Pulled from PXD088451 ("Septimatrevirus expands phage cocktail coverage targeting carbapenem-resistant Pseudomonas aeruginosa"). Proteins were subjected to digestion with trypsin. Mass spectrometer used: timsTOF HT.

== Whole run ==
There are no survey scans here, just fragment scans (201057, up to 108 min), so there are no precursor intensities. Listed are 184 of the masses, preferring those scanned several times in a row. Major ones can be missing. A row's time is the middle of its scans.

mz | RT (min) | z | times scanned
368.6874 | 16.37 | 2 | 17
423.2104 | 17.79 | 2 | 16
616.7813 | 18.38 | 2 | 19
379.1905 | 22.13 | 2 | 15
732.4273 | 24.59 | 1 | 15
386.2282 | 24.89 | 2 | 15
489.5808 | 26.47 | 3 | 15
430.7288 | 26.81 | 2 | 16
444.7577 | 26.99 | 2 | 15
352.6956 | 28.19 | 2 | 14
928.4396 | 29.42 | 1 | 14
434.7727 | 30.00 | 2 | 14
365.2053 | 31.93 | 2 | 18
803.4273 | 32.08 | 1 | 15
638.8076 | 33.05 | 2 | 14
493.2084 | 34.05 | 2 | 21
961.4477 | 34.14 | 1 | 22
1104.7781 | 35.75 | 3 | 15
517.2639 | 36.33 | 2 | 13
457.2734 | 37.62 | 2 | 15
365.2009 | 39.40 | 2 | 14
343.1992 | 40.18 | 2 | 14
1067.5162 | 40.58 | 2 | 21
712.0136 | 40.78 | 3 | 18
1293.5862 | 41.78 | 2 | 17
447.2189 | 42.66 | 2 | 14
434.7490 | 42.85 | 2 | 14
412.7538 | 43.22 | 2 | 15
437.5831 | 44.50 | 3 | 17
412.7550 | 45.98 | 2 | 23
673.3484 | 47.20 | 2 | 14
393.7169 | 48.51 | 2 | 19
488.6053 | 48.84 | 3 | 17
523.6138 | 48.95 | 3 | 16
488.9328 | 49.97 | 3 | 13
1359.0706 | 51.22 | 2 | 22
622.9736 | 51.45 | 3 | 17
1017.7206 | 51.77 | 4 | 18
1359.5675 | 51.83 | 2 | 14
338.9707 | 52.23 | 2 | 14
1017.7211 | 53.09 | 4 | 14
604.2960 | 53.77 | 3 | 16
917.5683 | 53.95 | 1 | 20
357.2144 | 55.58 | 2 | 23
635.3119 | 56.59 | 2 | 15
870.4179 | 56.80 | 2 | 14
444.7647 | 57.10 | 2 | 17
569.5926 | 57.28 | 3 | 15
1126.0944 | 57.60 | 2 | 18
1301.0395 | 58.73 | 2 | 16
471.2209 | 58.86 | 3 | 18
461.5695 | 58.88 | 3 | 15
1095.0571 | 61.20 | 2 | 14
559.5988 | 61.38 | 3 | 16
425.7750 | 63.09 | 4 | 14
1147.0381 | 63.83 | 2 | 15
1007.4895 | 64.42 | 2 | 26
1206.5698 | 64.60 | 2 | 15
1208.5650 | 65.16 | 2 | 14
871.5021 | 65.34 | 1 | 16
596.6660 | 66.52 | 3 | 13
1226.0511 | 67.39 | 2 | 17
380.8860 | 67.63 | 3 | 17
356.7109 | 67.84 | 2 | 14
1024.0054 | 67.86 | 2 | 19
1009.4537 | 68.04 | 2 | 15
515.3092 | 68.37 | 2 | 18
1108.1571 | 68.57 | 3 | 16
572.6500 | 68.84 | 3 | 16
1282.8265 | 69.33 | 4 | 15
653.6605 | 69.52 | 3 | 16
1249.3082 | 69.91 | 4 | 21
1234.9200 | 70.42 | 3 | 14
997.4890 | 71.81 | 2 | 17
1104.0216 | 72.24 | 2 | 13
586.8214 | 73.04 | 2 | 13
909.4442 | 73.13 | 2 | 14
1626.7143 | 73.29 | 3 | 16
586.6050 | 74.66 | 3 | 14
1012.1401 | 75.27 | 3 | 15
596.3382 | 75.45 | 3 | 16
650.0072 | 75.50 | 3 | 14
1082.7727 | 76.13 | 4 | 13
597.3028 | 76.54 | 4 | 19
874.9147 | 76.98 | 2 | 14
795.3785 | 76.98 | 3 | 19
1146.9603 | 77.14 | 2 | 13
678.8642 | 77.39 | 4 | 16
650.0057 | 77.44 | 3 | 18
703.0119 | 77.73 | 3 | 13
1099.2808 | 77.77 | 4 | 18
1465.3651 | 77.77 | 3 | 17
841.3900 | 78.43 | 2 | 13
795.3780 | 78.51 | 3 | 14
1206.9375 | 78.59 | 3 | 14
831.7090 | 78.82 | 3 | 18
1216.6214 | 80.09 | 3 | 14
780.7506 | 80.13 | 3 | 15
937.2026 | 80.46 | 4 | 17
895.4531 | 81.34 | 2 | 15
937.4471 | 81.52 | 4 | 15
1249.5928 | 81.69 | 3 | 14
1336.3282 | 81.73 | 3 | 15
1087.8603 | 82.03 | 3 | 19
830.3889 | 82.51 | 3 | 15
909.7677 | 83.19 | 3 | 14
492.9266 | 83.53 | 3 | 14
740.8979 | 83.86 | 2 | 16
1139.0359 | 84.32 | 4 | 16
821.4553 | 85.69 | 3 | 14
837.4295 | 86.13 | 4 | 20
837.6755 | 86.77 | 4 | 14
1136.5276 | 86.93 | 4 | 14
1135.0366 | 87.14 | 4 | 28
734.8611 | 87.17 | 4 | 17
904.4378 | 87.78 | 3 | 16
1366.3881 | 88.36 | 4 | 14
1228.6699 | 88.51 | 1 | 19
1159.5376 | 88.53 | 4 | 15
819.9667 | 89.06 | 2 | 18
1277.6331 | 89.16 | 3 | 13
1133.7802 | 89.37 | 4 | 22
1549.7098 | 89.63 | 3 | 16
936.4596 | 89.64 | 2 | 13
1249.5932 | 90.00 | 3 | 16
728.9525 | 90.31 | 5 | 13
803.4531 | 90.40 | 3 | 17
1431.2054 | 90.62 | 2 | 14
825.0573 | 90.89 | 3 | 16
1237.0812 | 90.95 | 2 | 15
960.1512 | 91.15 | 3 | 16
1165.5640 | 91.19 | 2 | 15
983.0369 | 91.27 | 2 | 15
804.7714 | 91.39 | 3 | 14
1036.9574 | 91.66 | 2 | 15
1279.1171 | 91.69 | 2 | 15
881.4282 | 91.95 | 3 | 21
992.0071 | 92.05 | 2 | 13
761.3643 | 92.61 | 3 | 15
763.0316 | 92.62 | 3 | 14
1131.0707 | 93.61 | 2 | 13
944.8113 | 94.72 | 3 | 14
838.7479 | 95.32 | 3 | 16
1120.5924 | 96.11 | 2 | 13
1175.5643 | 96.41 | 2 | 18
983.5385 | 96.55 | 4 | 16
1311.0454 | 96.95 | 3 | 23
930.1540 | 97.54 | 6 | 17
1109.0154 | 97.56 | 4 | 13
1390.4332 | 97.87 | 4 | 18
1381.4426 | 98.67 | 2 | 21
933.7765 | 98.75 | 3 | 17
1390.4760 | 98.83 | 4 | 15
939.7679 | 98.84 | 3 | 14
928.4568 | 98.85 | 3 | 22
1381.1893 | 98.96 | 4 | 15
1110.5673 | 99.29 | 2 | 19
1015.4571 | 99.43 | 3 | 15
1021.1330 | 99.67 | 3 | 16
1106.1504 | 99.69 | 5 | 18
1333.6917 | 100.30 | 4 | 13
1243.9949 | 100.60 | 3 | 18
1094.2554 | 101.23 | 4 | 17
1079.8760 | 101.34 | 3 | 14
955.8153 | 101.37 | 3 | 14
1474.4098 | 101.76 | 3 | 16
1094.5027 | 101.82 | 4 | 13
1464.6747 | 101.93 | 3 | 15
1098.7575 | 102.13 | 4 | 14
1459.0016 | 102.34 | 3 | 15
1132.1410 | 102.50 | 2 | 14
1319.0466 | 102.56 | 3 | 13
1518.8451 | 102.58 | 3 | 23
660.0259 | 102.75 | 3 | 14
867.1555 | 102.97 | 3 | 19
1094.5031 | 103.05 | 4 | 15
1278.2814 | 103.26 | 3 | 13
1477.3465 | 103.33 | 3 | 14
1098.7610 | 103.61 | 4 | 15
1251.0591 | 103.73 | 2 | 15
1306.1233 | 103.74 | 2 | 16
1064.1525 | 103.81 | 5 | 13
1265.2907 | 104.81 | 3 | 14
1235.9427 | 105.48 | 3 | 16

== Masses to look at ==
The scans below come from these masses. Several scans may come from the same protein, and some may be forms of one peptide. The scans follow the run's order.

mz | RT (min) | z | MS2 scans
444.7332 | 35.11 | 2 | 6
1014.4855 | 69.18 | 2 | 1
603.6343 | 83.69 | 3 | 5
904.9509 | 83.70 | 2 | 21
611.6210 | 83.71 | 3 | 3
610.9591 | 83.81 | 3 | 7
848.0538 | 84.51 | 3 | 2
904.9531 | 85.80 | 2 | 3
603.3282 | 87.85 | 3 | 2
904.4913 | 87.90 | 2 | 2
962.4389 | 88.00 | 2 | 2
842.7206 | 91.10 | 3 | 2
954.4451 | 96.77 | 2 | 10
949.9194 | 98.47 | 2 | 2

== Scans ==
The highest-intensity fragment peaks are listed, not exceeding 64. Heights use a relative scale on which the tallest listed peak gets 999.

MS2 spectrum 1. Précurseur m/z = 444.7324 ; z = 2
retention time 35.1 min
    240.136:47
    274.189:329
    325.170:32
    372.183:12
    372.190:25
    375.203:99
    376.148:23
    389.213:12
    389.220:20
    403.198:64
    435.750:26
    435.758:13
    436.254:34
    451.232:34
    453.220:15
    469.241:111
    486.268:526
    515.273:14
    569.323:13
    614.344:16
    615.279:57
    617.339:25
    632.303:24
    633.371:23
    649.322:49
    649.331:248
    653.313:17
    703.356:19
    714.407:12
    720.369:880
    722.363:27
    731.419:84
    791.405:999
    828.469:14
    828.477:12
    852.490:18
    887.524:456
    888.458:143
Peak annotations: y2 +VR (274.189), y3 +D (389.213), y4 +P (486.268), y5 +Y (649.331), y5²⁺ (325.170), y6 +A (720.369), y7 +A (791.405), b3 +PAA (240.136), b4 +Y (403.198), b6 +PD (615.279), y3-NH3 (372.190), y4-NH3 (469.241), y5-NH3 (632.303), a4 (375.203), parent (888.458), int(YPD) (376.148)
Top candidate: PAAYPDVR 0.99
Protein: Uncharacterized protein (A0A6M4BD11, Pseudomonas phage Epa15)

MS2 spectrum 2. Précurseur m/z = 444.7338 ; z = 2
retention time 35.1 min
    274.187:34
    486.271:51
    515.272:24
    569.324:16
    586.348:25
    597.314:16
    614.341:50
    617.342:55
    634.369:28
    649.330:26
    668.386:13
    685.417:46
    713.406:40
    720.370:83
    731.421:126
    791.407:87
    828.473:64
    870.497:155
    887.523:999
The same precursor as scan 1 and at about the same time. Recurring here: that scan's y2, y4, y5, y6 and y7.
Peak annotations: y2 +VR (274.187), y4 +PD (486.271), y5 +Y (649.330), y6 +A (720.370), y7 +A (791.407)
Top candidate: PAAYPDVR 0.90
Protein: Uncharacterized protein (A0A6M4BD11, Pseudomonas phage Epa15)

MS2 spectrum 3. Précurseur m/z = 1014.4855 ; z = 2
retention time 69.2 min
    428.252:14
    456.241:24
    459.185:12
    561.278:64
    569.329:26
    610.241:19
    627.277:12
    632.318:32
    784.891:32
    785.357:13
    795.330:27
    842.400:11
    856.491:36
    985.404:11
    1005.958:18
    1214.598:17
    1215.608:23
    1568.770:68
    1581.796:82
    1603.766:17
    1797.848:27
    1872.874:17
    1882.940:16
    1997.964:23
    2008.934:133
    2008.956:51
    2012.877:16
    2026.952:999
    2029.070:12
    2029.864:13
Peak annotations: y8 (856.491), y12 (1214.598), y15 +PAW (1568.770), y15²⁺ (784.891), y16²⁺ +D (842.400), y17 +N (1797.848), b4 (459.185), b6 +PA (627.277), b9 +WGD (985.404), parent (2026.952), y12+i (1215.608)
Top candidate: QTNDPAWGDDAPSLLAAER with an M+1 precursor 0.90

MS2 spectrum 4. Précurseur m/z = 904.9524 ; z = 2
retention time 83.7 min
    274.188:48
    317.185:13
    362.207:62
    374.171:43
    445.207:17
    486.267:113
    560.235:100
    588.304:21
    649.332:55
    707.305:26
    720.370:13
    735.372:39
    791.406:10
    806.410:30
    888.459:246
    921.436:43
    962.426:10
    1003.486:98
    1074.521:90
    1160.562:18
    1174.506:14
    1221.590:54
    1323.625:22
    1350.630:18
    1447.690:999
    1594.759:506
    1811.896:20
Relative to scan 2, this peptide measures about 920.44 Da heavier. The peaks in common include that scan's y2, y4, y5, y6 and y7.
Peak annotations: y2 +VR (274.188), y4 +PD (486.267), y5 +Y (649.332), y6 +A (720.370), y7 +A (791.406), y8 +P (888.459), y9 +D (1003.486), y10 +A (1074.521), y11 +F (1221.590), y12 +E (1350.630), y13 +P (1447.690), y14 +F (1594.759), b3 +TLF (362.207), b5 +PE (588.304), b6 +F (735.372), b7 +A (806.410), b8 +D (921.436), b11 +PAA (1160.562), b12 +Y (1323.625), int(FPE) (374.171), int(PEFA) (445.207), int(PEFAD) (560.235)
Top candidate: TLFPEFADPAAYPDVR 0.99
Protein: Uncharacterized protein (A0A6M4BD11, Pseudomonas phage Epa15)

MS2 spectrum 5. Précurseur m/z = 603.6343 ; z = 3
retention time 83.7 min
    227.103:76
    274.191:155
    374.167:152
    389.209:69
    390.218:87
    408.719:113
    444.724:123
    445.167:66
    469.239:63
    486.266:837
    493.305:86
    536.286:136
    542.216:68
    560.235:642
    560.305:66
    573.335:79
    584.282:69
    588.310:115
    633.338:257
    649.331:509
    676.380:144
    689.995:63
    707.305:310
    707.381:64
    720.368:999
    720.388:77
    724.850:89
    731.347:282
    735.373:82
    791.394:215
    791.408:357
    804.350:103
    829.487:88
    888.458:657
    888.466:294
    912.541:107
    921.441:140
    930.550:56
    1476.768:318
The same neutral mass as scan 4, in a different charge state and at about the same time. Shared peaks include scan 4's b6, b8, y2, y4, y5, y6, y7 and y8.
Peak annotations: y2 +VR (274.191), y3 +D (389.209), y4 +P (486.266), y5 +Y (649.331), y6 +A (720.368), y7 +A (791.408), y8 +P (888.458), y8²⁺ (444.724), b5 (588.310), b6 +F (735.373), b8 +AD (921.441), y4-NH3 (469.239), a5 (560.305), a6 (707.381), int(PE) (227.103), int(PEFAD) (560.235)
Top candidate: TLFPEFADPAAYPDVR 0.99
Protein: Uncharacterized protein (A0A6M4BD11, Pseudomonas phage Epa15)

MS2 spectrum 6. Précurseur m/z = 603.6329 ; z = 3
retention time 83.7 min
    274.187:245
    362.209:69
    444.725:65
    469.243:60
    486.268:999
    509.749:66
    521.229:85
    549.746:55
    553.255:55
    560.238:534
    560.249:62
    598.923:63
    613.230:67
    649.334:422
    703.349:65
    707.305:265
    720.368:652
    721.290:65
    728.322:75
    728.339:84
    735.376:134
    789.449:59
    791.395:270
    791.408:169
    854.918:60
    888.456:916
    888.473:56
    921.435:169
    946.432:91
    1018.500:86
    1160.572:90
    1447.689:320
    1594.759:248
The same precursor as scan 5 and at about the same time. Shared peaks include scan 5's b8, y2, y4, y5, y6, y7, y8 and y8²⁺.
Peak annotations: y2 +VR (274.187), y4 +PD (486.268), y5 +Y (649.334), y6 +A (720.368), y7 +A (791.408), y8 +P (888.456), y8²⁺ (444.725), y13 (1447.689), y14 +F (1594.759), b3 +TLF (362.209), b6 +PEF (735.376), b8 +AD (921.435), b9 +P (1018.500), b11 +AA (1160.572), y4-NH3 (469.243), y6-NH3 (703.349), int(PEFAD) (560.238)
Top candidate: TLFPEFADPAAYPDVR 0.99
Protein: Uncharacterized protein (A0A6M4BD11, Pseudomonas phage Epa15)

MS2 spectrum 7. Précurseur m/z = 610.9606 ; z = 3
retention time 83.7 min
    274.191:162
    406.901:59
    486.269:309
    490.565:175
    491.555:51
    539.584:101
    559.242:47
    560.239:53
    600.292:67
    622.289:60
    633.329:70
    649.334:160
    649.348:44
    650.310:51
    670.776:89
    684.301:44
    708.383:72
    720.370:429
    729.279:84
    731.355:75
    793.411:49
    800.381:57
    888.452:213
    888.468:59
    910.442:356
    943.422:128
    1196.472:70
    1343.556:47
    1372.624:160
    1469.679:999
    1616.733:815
Compared with scan 4, the neutral mass is about 21.97 Da heavier. Recurring here: that scan's y2, y4, y5, y6 and y8. Moved by the same mass: that scan's b8 to 943.422, y12 to 1372.624, y13 to 1469.679, y14 to 1616.733.
Peak annotations: y2 +VR (274.191), y4 +PD (486.269), y5 +Y (649.334), y6 +A (720.370), y8 +PA (888.452), y11²⁺ +FAD[Cation:Na] (622.289), y12 +E (1372.624), y13 +P (1469.679), y13³⁺ (490.565), y14 +F (1616.733), y14³⁺ (539.584), b8 (943.422)
Top candidate: TLFPEFADPAAYPDVR and a sodium ion in place of a proton (+21.982 Da), position not fixed by the fragments 0.90
Protein: Uncharacterized protein (A0A6M4BD11, Pseudomonas phage Epa15)

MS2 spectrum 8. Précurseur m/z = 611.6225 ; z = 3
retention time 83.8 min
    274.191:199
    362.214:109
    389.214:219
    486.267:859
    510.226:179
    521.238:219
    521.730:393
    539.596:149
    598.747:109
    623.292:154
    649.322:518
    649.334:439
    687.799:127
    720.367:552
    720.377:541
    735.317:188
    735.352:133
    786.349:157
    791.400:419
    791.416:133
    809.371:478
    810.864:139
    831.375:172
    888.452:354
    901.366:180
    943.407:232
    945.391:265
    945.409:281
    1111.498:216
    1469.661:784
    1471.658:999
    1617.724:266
Relative to scan 4, the neutral mass is about 23.96 Da heavier. Shared peaks include scan 4's b3, y2, y4, y5, y6, y7 and y8. Shifted by that mass: scan 4's b8 to 945.391, y13 to 1471.658.
Peak annotations: y2 +VR (274.191), y3 +D (389.214), y4 +P (486.267), y5 +Y (649.334), y6 +A (720.367), y7 +A (791.400), y8 +P (888.452), y12²⁺ (687.799), y13 +P (1471.658), b3 +TLF (362.214), b8 (945.391)
Top candidate: TLFPEFADPAAYPDVR with an aluminium ion in place of three protons (+23.958 Da) (unlocalised) 0.90
Protein: Uncharacterized protein (A0A6M4BD11, Pseudomonas phage Epa15)

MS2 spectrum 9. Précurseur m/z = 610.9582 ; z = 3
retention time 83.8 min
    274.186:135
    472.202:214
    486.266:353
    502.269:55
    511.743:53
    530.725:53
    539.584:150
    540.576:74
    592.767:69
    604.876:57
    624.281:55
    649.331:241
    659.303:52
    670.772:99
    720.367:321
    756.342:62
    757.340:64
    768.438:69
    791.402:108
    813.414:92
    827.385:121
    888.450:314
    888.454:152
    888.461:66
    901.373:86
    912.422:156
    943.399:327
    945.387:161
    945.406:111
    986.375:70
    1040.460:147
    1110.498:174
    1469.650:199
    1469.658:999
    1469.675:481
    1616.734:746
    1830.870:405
The same precursor as scan 7 and at about the same time. A modification may sit on another residue here, which would move the fragments between the two sites. The peaks in common include that scan's y2, y4, y5, y6, y8, y13, y14 and y14³⁺.
Peak annotations: y2 +VR (274.186), y4 +PD (486.266), y5 +Y (649.331), y6 +A (720.367), y7 +A (791.402), y8 +P (888.454), y13 (1469.675), y14 +F (1616.734), y14³⁺ (539.584), b6 (757.340), b8 +AD (943.399), b9 +P (1040.460), parent (1830.870)
Top candidate: TLFPEFADPAAYPDVR, carrying a sodium ion in place of a proton (+21.982 Da) at an undetermined site 0.90
Protein: Uncharacterized protein (A0A6M4BD11, Pseudomonas phage Epa15)

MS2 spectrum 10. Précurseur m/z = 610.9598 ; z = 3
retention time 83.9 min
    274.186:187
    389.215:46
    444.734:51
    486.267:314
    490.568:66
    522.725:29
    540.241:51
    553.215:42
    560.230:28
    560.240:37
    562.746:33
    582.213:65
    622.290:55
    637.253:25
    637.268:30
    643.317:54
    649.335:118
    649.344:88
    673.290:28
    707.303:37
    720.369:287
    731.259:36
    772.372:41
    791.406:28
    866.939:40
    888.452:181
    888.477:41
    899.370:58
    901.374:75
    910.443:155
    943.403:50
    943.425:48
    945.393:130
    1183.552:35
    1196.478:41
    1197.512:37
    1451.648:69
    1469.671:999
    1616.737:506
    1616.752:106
The same precursor as scan 7 and at about the same time. Recurring here: that scan's y2, y4, y5, y6, y8, y11²⁺, y13 and y14.
Peak annotations: y2 +VR (274.186), y3 +D (389.215), y4 +P (486.267), y5 +Y (649.335), y6 +A (720.369), y7 +A (791.406), y8 +P (888.452), y8²⁺ (444.734), y11²⁺ +FAD[Cation:Na] (622.290), y13 +PE (1469.671), y14 +F (1616.737), b8 (943.425), y10-NH3²⁺ (540.241), y13-H2O (1451.648)
Top candidate: TLFPEFADPAAYPDVR + a sodium ion in place of a proton (+21.982 Da) (site open) 0.90
Protein: Uncharacterized protein (A0A6M4BD11, Pseudomonas phage Epa15)

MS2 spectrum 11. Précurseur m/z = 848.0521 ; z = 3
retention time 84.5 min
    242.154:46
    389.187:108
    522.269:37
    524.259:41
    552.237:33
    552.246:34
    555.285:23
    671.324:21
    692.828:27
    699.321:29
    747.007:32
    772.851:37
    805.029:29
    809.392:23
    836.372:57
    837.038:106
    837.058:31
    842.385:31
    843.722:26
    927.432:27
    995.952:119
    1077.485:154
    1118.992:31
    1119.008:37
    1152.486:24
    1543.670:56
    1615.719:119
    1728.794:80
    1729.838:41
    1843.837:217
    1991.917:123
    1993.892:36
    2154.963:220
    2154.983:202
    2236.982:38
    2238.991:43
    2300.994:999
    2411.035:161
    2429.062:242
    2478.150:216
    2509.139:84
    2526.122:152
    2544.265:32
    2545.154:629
Peak annotations: y4 (522.269), y11²⁺ (692.828), y12²⁺ +C[Carbamidomethyl] (772.851), y13 +A (1615.719), y14 +I (1728.794), y15 +D (1843.837), y16²⁺ +F (995.952), y17²⁺ +Y (1077.485), y18 +M[Oxidation] (2300.994), y19 +Q (2429.062), b2 +LQ (242.154), b3 +M[Oxidation] (389.187), b4 +Y (552.246), b5 +F (699.321), b7 +DI (927.432), y19-H2O (2411.035), a4 (524.259), a5 (671.324), parent-NH3³⁺ (842.385)
Top candidate: LQM[Oxidation]YFDIAC[Carbamidomethyl]EFISDRDSPYR 0.99
Protein: Uncharacterized protein (A0A6M4BD11, Pseudomonas phage Epa15)

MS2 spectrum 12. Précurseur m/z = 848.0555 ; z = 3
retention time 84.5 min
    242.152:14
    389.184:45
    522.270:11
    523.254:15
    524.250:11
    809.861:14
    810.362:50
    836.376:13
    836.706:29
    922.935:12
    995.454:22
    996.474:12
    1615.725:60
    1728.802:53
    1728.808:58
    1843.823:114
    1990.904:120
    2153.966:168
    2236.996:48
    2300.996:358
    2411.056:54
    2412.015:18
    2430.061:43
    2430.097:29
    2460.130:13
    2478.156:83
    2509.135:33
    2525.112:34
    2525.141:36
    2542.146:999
The same precursor as scan 11 and at about the same time. Shared peaks include scan 11's b2, b3, y4, y13, y14, y15 and y18.
Peak annotations: y4 (522.270), y8 (995.454), y13 (1615.725), y14 +I (1728.802), y15 +D (1843.823), y16 +F (1990.904), y17 +Y (2153.966), y18 +M[Oxidation] (2300.996), y19³⁺ +Q (810.362), b2 +LQ (242.152), b3 +M[Oxidation] (389.184), y18-CH4SO (2236.996), y19-H2O (2411.056), y19-NH3 (2412.015), parent (2542.146)
Top candidate: LQM[Oxidation]YFDIAC[Carbamidomethyl]EFISDRDSPYR 0.90
Protein: Uncharacterized protein (A0A6M4BD11, Pseudomonas phage Epa15)

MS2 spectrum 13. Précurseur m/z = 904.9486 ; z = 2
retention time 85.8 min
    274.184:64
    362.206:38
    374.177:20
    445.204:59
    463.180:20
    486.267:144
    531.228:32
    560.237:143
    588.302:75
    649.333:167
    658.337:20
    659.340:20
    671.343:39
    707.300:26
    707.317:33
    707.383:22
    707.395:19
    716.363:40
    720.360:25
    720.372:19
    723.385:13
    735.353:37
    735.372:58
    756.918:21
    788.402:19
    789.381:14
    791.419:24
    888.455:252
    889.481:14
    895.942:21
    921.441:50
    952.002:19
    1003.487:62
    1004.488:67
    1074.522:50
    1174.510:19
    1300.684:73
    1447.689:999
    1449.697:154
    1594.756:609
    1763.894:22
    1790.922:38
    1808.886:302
Same neutral mass as scan 5, in a different charge state, but 2 min later. The peaks in common include scan 5's b6, b8, y2, y4, y5, y6, y7 and y8.
Peak annotations: y2 +VR (274.184), y4 +PD (486.267), y5 +Y (649.333), y6 +A (720.372), y7 +A (791.419), y8 +P (888.455), y9 +D (1003.487), y10 +A (1074.522), y13 +PEF (1447.689), y14 +F (1594.756), b3 +TLF (362.206), b5 +PE (588.302), b6 +F (735.372), b8 +AD (921.441), y14-NH3²⁺ (789.381), b7-H2O (788.402), parent-H2O²⁺ (895.942), parent (1808.886), int(EFAD) (463.180), int(PEFAD) (560.237), y9+i (1004.488)
Top candidate: TLFPEFADPAAYPDVR 0.99
Protein: Uncharacterized protein (A0A6M4BD11, Pseudomonas phage Epa15)

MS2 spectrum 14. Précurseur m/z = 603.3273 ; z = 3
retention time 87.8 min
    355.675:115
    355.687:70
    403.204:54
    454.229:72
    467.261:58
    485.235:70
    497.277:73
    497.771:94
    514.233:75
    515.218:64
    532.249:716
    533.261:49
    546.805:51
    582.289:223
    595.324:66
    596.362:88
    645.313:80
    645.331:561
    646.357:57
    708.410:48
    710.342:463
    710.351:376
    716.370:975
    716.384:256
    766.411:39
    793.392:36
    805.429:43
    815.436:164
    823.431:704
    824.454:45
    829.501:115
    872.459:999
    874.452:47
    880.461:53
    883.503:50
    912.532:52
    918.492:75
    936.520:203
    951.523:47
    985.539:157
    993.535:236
Peak annotations: y3 +NNR (403.204), y4 +E (532.249), y5 +L (645.331), y6 +A (716.370), y7 +V (815.436), y8 +G (872.459), y9 +I (985.539), b4 (454.229), b5 +Q (582.289), b6 +Q (710.342), b7 +L (823.431), b8 +I (936.520), b9 +G (993.535), y4-H2O (514.233), y4-NH3 (515.218), b7-H2O (805.429), b8-H2O (918.492), int(PQLQ) (467.261), int(PQLQQ) (595.324)
Top candidate: DPQLQQLIGVALENNR 0.99

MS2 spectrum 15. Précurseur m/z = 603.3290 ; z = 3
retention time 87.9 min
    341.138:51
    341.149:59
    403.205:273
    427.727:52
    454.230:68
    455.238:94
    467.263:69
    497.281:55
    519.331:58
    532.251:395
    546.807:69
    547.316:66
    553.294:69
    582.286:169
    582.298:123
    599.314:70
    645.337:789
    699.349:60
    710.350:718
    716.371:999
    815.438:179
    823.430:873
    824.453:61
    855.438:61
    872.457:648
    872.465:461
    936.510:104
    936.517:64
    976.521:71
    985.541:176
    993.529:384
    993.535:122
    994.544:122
The same precursor as scan 14 and at about the same time. The peaks in common include scan 14's b9, y3, y4, y5, y6, y7, y8 and y9.
Peak annotations: y3 +NNR (403.205), y4 +E (532.251), y5 +L (645.337), y6 +A (716.371), y7 +V (815.438), y8 +G (872.457), y9 +I (985.541), b3 +DPQ (341.149), b4 +L (454.230), b5 +Q (582.286), b6 +Q (710.350), b7 +L (823.430), b8 +I (936.517), b9 +G (993.535), y6-NH3 (699.349), y8-NH3 (855.438), y8-H2O²⁺ (427.727), b9-NH3 (976.521), int(PQLQ) (467.263), b9+i (994.544)
Top candidate: DPQLQQLIGVALENNR 0.99

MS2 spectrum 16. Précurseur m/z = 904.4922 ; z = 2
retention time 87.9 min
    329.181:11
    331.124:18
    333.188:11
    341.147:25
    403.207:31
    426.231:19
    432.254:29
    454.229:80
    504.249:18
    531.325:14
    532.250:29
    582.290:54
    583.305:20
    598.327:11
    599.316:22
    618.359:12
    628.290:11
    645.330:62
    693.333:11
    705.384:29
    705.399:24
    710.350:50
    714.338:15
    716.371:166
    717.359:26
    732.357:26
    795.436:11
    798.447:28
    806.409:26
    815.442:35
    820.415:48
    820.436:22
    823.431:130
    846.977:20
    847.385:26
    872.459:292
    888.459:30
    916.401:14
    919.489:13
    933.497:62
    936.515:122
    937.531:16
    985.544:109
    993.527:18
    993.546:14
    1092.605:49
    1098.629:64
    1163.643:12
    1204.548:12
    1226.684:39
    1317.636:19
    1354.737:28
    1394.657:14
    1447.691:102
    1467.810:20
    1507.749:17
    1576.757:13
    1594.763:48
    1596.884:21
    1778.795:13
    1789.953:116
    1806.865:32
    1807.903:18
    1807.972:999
Same neutral mass as scan 15, at another charge and at about the same time. Shared peaks include scan 15's b9, y3, y4, y5, y6, y7, y8 and y9.
Peak annotations: y3 +NNR (403.207), y4 +E (532.250), y5 +L (645.330), y6 +A (716.371), y7 +V (815.442), y8 +G (872.459), y9 +I (985.544), y10 +L (1098.629), y11 +Q (1226.684), y12 +Q (1354.737), y13 +L (1467.810), y14²⁺ +Q (798.447), y15²⁺ +P (846.977), b3 +DPQ (341.147), b4 +L (454.229), b5 +Q (582.290), b6 +Q (710.350), b7 +L (823.431), b8 +I (936.515), b9 +G (993.527), b10 +V (1092.605), b11 +A (1163.643), b7-NH3 (806.409), b8-NH3 (919.489), a7 (795.436), parent (1807.972)
Top candidate: DPQLQQLIGVALENNR 0.99
Further peaks fit a co-eluting peptide: ADAVFDLDSGNVISDQMLDSSVVSAR (3+, m/z 904.44): y3 (333.188), y4 (432.254), b5 (504.249), y5 (531.325), y6 (618.359), b7 (732.357), y8 (820.415), b8 (847.385), y9 (933.497), b12 (1204.548), b13 (1317.636), y13 (1394.657), y14 (1507.749), b17 (1778.795)

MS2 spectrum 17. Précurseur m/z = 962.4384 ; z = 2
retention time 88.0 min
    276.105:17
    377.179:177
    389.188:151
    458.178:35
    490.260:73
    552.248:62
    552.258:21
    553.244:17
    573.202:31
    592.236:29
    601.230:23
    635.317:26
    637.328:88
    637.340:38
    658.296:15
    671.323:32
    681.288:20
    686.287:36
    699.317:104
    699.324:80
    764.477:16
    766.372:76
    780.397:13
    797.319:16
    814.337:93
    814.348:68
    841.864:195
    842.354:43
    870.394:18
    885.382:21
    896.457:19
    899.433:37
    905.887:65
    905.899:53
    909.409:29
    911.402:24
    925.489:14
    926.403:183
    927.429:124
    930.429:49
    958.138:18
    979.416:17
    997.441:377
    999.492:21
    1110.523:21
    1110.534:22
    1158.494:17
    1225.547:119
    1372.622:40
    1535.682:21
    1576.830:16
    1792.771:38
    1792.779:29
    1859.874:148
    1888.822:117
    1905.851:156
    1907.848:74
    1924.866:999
Relative to scan 11, this peptide measures about 618.27 Da lighter. Shared peaks include scan 11's b3, b4, b5 and b7. Moved by the same mass: scan 11's y13 to 997.441 (y8 here), y14 to 1110.523 (y9 here), y15 to 1225.547 (y10 here).
Peak annotations: y3 +SDR (377.179), y4 +I (490.260), y5 +F (637.328), y6 +E (766.372), y7 +C[Carbamidomethyl] (926.403), y8 +A (997.441), y9 +I (1110.523), y10 +D (1225.547), y11 +F (1372.622), y12 +Y (1535.682), y13²⁺ +M[Oxidation] (841.864), y14²⁺ +Q (905.887), b3 +LQM[Oxidation] (389.188), b4 +Y (552.248), b5 +F (699.317), b6 +D (814.348), b7 +I (927.429), b9 +AC[Carbamidomethyl] (1158.494), y14-H2O (1792.771), b5-CH4SO (635.317), b6-NH3 (797.319), b7-H2O (909.409), a5 (671.323), a7 (899.433), parent-CH4SO²⁺ (930.429), int(M[Oxidation]YF) (458.178), int(M[Oxidation]YFD) (573.202)
Top candidate: LQM[Oxidation]YFDIAC[Carbamidomethyl]EFISDR 0.99
Protein: Uncharacterized protein (A0A6M4BD11, Pseudomonas phage Epa15)

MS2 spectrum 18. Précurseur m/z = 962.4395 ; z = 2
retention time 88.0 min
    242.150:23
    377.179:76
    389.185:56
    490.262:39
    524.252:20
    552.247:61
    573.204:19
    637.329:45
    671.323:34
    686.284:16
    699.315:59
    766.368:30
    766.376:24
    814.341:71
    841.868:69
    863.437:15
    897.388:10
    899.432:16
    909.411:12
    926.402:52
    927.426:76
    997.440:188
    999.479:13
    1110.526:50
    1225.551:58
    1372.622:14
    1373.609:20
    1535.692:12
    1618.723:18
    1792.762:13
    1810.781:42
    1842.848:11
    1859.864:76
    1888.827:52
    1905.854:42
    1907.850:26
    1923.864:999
The same precursor as scan 17 and at about the same time. Recurring here: that scan's y6, y7, y8, y9, y10, y11, y12 and y13²⁺.
Peak annotations: y3 +SDR (377.179), y4 +I (490.262), y5 +F (637.329), y6 +E (766.376), y7 +C[Carbamidomethyl] (926.402), y8 +A (997.440), y9 +I (1110.526), y10 +D (1225.551), y11 +F (1372.622), y12 +Y (1535.692), y13²⁺ +M[Oxidation] (841.868), y14 +Q (1810.781), b2 +LQ (242.150), b3 +M[Oxidation] (389.185), b4 +Y (552.247), b5 +F (699.315), b6 +D (814.341), b7 +I (927.426), y13-CH4SO (1618.723), y14-H2O (1792.762), y14-NH3²⁺ (897.388), b7-H2O (909.411), a4 (524.252), a5 (671.323), a7 (899.432), parent (1923.864), int(M[Oxidation]YFD) (573.204)
Top candidate: LQM[Oxidation]YFDIAC[Carbamidomethyl]EFISDR 0.99
Protein: Uncharacterized protein (A0A6M4BD11, Pseudomonas phage Epa15)

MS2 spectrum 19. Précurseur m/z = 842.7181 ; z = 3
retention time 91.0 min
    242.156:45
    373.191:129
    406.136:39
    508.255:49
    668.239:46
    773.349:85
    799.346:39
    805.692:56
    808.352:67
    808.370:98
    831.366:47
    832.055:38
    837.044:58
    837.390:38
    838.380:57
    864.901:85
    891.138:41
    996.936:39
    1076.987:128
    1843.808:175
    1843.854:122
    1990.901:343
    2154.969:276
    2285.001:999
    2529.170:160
Against scan 11, this peptide measures about 16.00 Da lighter. Shared peaks include scan 11's y15. Shifted by that mass: scan 11's b3 to 373.191, y18 to 2285.001.
Peak annotations: y13²⁺ (808.370), y14²⁺ +I (864.901), y15 +D (1843.808), y16 +F (1990.901), y18 +MY (2285.001), b3 +LQM (373.191), y13-H2O²⁺ (799.346), parent-NH3³⁺ (837.044)
Top candidate: LQMYFDIAC[Carbamidomethyl]EFISDRDSPYR 0.90
Protein: Uncharacterized protein (A0A6M4BD11, Pseudomonas phage Epa15)

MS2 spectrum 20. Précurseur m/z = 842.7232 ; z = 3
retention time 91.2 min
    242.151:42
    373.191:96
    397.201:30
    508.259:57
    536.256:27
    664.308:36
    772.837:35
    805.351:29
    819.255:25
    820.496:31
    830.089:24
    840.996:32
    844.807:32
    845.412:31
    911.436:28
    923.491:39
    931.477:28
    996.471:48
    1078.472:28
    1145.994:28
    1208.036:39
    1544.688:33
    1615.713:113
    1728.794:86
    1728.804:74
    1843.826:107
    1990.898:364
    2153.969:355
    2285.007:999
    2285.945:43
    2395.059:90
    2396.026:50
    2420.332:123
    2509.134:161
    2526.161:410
Same precursor as scan 19 and at about the same time. The peaks in common include that scan's b3, y15, y16 and y18.
Peak annotations: y6²⁺ (397.201), y12 (1544.688), y12²⁺ (772.837), y13 +A (1615.713), y14 +I (1728.804), y15 +D (1843.826), y16 +F (1990.898), y17 +Y (2153.969), y18 +M (2285.007), b2 +LQ (242.151), b3 +M (373.191), b4 +Y (536.256), b7 +FDI (911.436), y19-H2O (2395.059), y19-NH3 (2396.026), a4 (508.259), parent (2526.161)
Top candidate: LQMYFDIAC[Carbamidomethyl]EFISDRDSPYR 0.90
Protein: Uncharacterized protein (A0A6M4BD11, Pseudomonas phage Epa15)

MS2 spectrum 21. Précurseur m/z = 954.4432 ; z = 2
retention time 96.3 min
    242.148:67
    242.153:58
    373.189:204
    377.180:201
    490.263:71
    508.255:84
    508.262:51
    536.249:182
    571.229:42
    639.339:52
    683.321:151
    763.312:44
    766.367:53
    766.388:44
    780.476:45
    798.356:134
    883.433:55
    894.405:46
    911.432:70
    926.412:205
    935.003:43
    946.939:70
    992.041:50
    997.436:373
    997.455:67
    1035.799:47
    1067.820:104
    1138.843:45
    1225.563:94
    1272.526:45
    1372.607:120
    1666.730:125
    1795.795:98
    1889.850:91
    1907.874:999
Relative to scan 17, the neutral mass is about 15.99 Da lighter. Shared peaks include that scan's y3, y4, y6, y7, y8, y10 and y11. Moved by the same mass: that scan's b3 to 373.189, b4 to 536.249, b5 to 683.321, b6 to 798.356, b7 to 911.432.
Peak annotations: y3 +SDR (377.180), y4 +I (490.263), y6 +EF (766.367), y7 +C[Carbamidomethyl] (926.412), y8 +A (997.436), y10 +DI (1225.563), y11 +F (1372.607), y13 +MY (1666.730), b2 +LQ (242.148), b3 +M (373.189), b4 +Y (536.249), b5 +F (683.321), b6 +D (798.356), b7 +I (911.432), b7-NH3 (894.405), a4 (508.255), a7 (883.433), parent (1907.874)
Top candidate: LQMYFDIAC[Carbamidomethyl]EFISDR 0.99
Protein: Uncharacterized protein (A0A6M4BD11, Pseudomonas phage Epa15)

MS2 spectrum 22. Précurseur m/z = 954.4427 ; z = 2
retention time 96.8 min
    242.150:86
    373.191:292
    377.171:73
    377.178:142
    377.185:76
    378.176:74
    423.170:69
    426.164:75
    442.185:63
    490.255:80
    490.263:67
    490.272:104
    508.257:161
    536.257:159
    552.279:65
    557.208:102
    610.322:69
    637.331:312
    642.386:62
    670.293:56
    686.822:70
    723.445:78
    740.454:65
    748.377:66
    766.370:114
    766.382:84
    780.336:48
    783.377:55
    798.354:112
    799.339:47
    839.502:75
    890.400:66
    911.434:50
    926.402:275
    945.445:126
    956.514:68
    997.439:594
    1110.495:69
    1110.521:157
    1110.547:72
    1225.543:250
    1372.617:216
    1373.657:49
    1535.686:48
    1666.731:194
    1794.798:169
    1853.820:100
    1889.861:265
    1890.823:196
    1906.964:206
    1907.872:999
Same precursor as scan 21. Recurring here: that scan's y3, y4, y6, y7, y8, y10, y11 and y13.
Peak annotations: y3 +SDR (377.178), y4 +I (490.263), y5 +F (637.331), y6 +E (766.370), y7 +C[Carbamidomethyl] (926.402), y8 +A (997.439), y9 +I (1110.521), y10 +D (1225.543), y11 +F (1372.617), y11²⁺ (686.822), y12 +Y (1535.686), y13 +M (1666.731), y14 +Q (1794.798), b2 +LQ (242.150), b3 +M (373.191), b4 +Y (536.257), b6 +FD (798.354), b7 +I (911.434), b6-H2O (780.336), a4 (508.257), parent-H2O²⁺ (945.445), parent (1907.872), int(QMY) (423.170), int(YFD) (426.164), int(MYFD) (557.208)
Top candidate: LQMYFDIAC[Carbamidomethyl]EFISDR 0.99
Protein: Uncharacterized protein (A0A6M4BD11, Pseudomonas phage Epa15)

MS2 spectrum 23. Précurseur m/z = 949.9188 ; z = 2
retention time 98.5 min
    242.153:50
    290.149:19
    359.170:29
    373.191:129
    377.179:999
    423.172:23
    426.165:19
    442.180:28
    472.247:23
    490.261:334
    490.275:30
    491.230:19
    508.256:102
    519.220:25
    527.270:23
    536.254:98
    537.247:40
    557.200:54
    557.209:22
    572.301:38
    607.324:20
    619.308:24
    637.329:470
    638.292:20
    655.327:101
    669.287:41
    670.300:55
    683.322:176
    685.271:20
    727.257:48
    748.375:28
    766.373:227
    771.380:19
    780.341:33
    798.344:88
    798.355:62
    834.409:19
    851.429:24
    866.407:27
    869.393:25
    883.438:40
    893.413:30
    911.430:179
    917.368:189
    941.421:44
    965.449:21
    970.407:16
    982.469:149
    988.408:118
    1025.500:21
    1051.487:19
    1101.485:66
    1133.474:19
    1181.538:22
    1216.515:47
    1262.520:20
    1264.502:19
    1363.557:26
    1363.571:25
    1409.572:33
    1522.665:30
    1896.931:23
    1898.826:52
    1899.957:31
Against scan 22, the neutral mass is about 9.05 Da lighter. Shared peaks include that scan's b3, b4, b6, b7, y3, y4, y5 and y6. Shifted by that mass: scan 22's y7 to 917.368, y8 to 988.408, y9 to 1101.485, y10 to 1216.515, y11 to 1363.571.
Peak annotations: y2 +DR (290.149), y3 +S (377.179), y4 +I (490.261), y5 +F (637.329), y6 +E (766.373), y7 +C[Trioxidation] (917.368), y8 +A (988.408), y9 +I (1101.485), y10 +D (1216.515), y11 +F (1363.571), b2 +LQ (242.153), b3 +M (373.191), b4 +Y (536.254), b5 +F (683.322), b6 +D (798.344), b7 +I (911.430), b8 +A (982.469), b9 +C[Trioxidation] (1133.474), b10 +E (1262.520), b11 +F (1409.572), b12 +I (1522.665), y3-H2O (359.170), y4-H2O (472.247), y5-H2O (619.308), y6-H2O (748.375), y8-H2O (970.407), b4-NH3 (519.220), b6-H2O (780.341), b7-H2O (893.413), b8-NH3 (965.449), a4 (508.256), a5 (655.327), a7 (883.438), parent-NH3²⁺ (941.421), parent (1898.826), int(QMY) (423.172), int(YFD) (426.165), int(MYF) (442.180), int(MYFD) (557.209)
Top candidate: LQMYFDIAC[Trioxidation]EFISDR 0.90
Protein: Uncharacterized protein (A0A6M4BD11, Pseudomonas phage Epa15)

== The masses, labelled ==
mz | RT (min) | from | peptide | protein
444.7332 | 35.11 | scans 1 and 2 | PAAYPDVR | Uncharacterized protein (A0A6M4BD11)
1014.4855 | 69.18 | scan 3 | QTNDPAWGDDAPSLLAAER with an M+1 precursor | -
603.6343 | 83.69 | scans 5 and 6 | TLFPEFADPAAYPDVR | Uncharacterized protein (A0A6M4BD11)
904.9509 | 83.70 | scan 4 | TLFPEFADPAAYPDVR | Uncharacterized protein (A0A6M4BD11)
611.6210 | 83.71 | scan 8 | TLFPEFADPAAYPDVR plus an aluminium ion in place of three protons (+23.958 Da), site not determined | Uncharacterized protein (A0A6M4BD11)
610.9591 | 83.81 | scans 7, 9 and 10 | TLFPEFADPAAYPDVR with a sodium ion in place of a proton (+21.982 Da); the site is not settled | Uncharacterized protein (A0A6M4BD11)
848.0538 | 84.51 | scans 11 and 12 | LQM[Oxidation]YFDIAC[Carbamidomethyl]EFISDRDSPYR | Uncharacterized protein (A0A6M4BD11)
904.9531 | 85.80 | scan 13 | TLFPEFADPAAYPDVR | Uncharacterized protein (A0A6M4BD11)
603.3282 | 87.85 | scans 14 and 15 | DPQLQQLIGVALENNR | -
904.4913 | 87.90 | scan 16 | DPQLQQLIGVALENNR | -
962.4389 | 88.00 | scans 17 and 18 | LQM[Oxidation]YFDIAC[Carbamidomethyl]EFISDR | Uncharacterized protein (A0A6M4BD11)
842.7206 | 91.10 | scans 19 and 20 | LQMYFDIAC[Carbamidomethyl]EFISDRDSPYR | Uncharacterized protein (A0A6M4BD11)
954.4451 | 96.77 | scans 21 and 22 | LQMYFDIAC[Carbamidomethyl]EFISDR | Uncharacterized protein (A0A6M4BD11)
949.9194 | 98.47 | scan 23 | LQMYFDIAC[Trioxidation]EFISDR | Uncharacterized protein (A0A6M4BD11)

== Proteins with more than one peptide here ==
- Scans 1, 2, 4, 5, 6, 7, 8, 9, 10, 11, 12, 13, 17, 18, 19, 20, 21, 22 and 23: 4 peptides of Uncharacterized protein (A0A6M4BD11, Pseudomonas phage Epa15). These scans cover residues 11-46 of its 155 residues.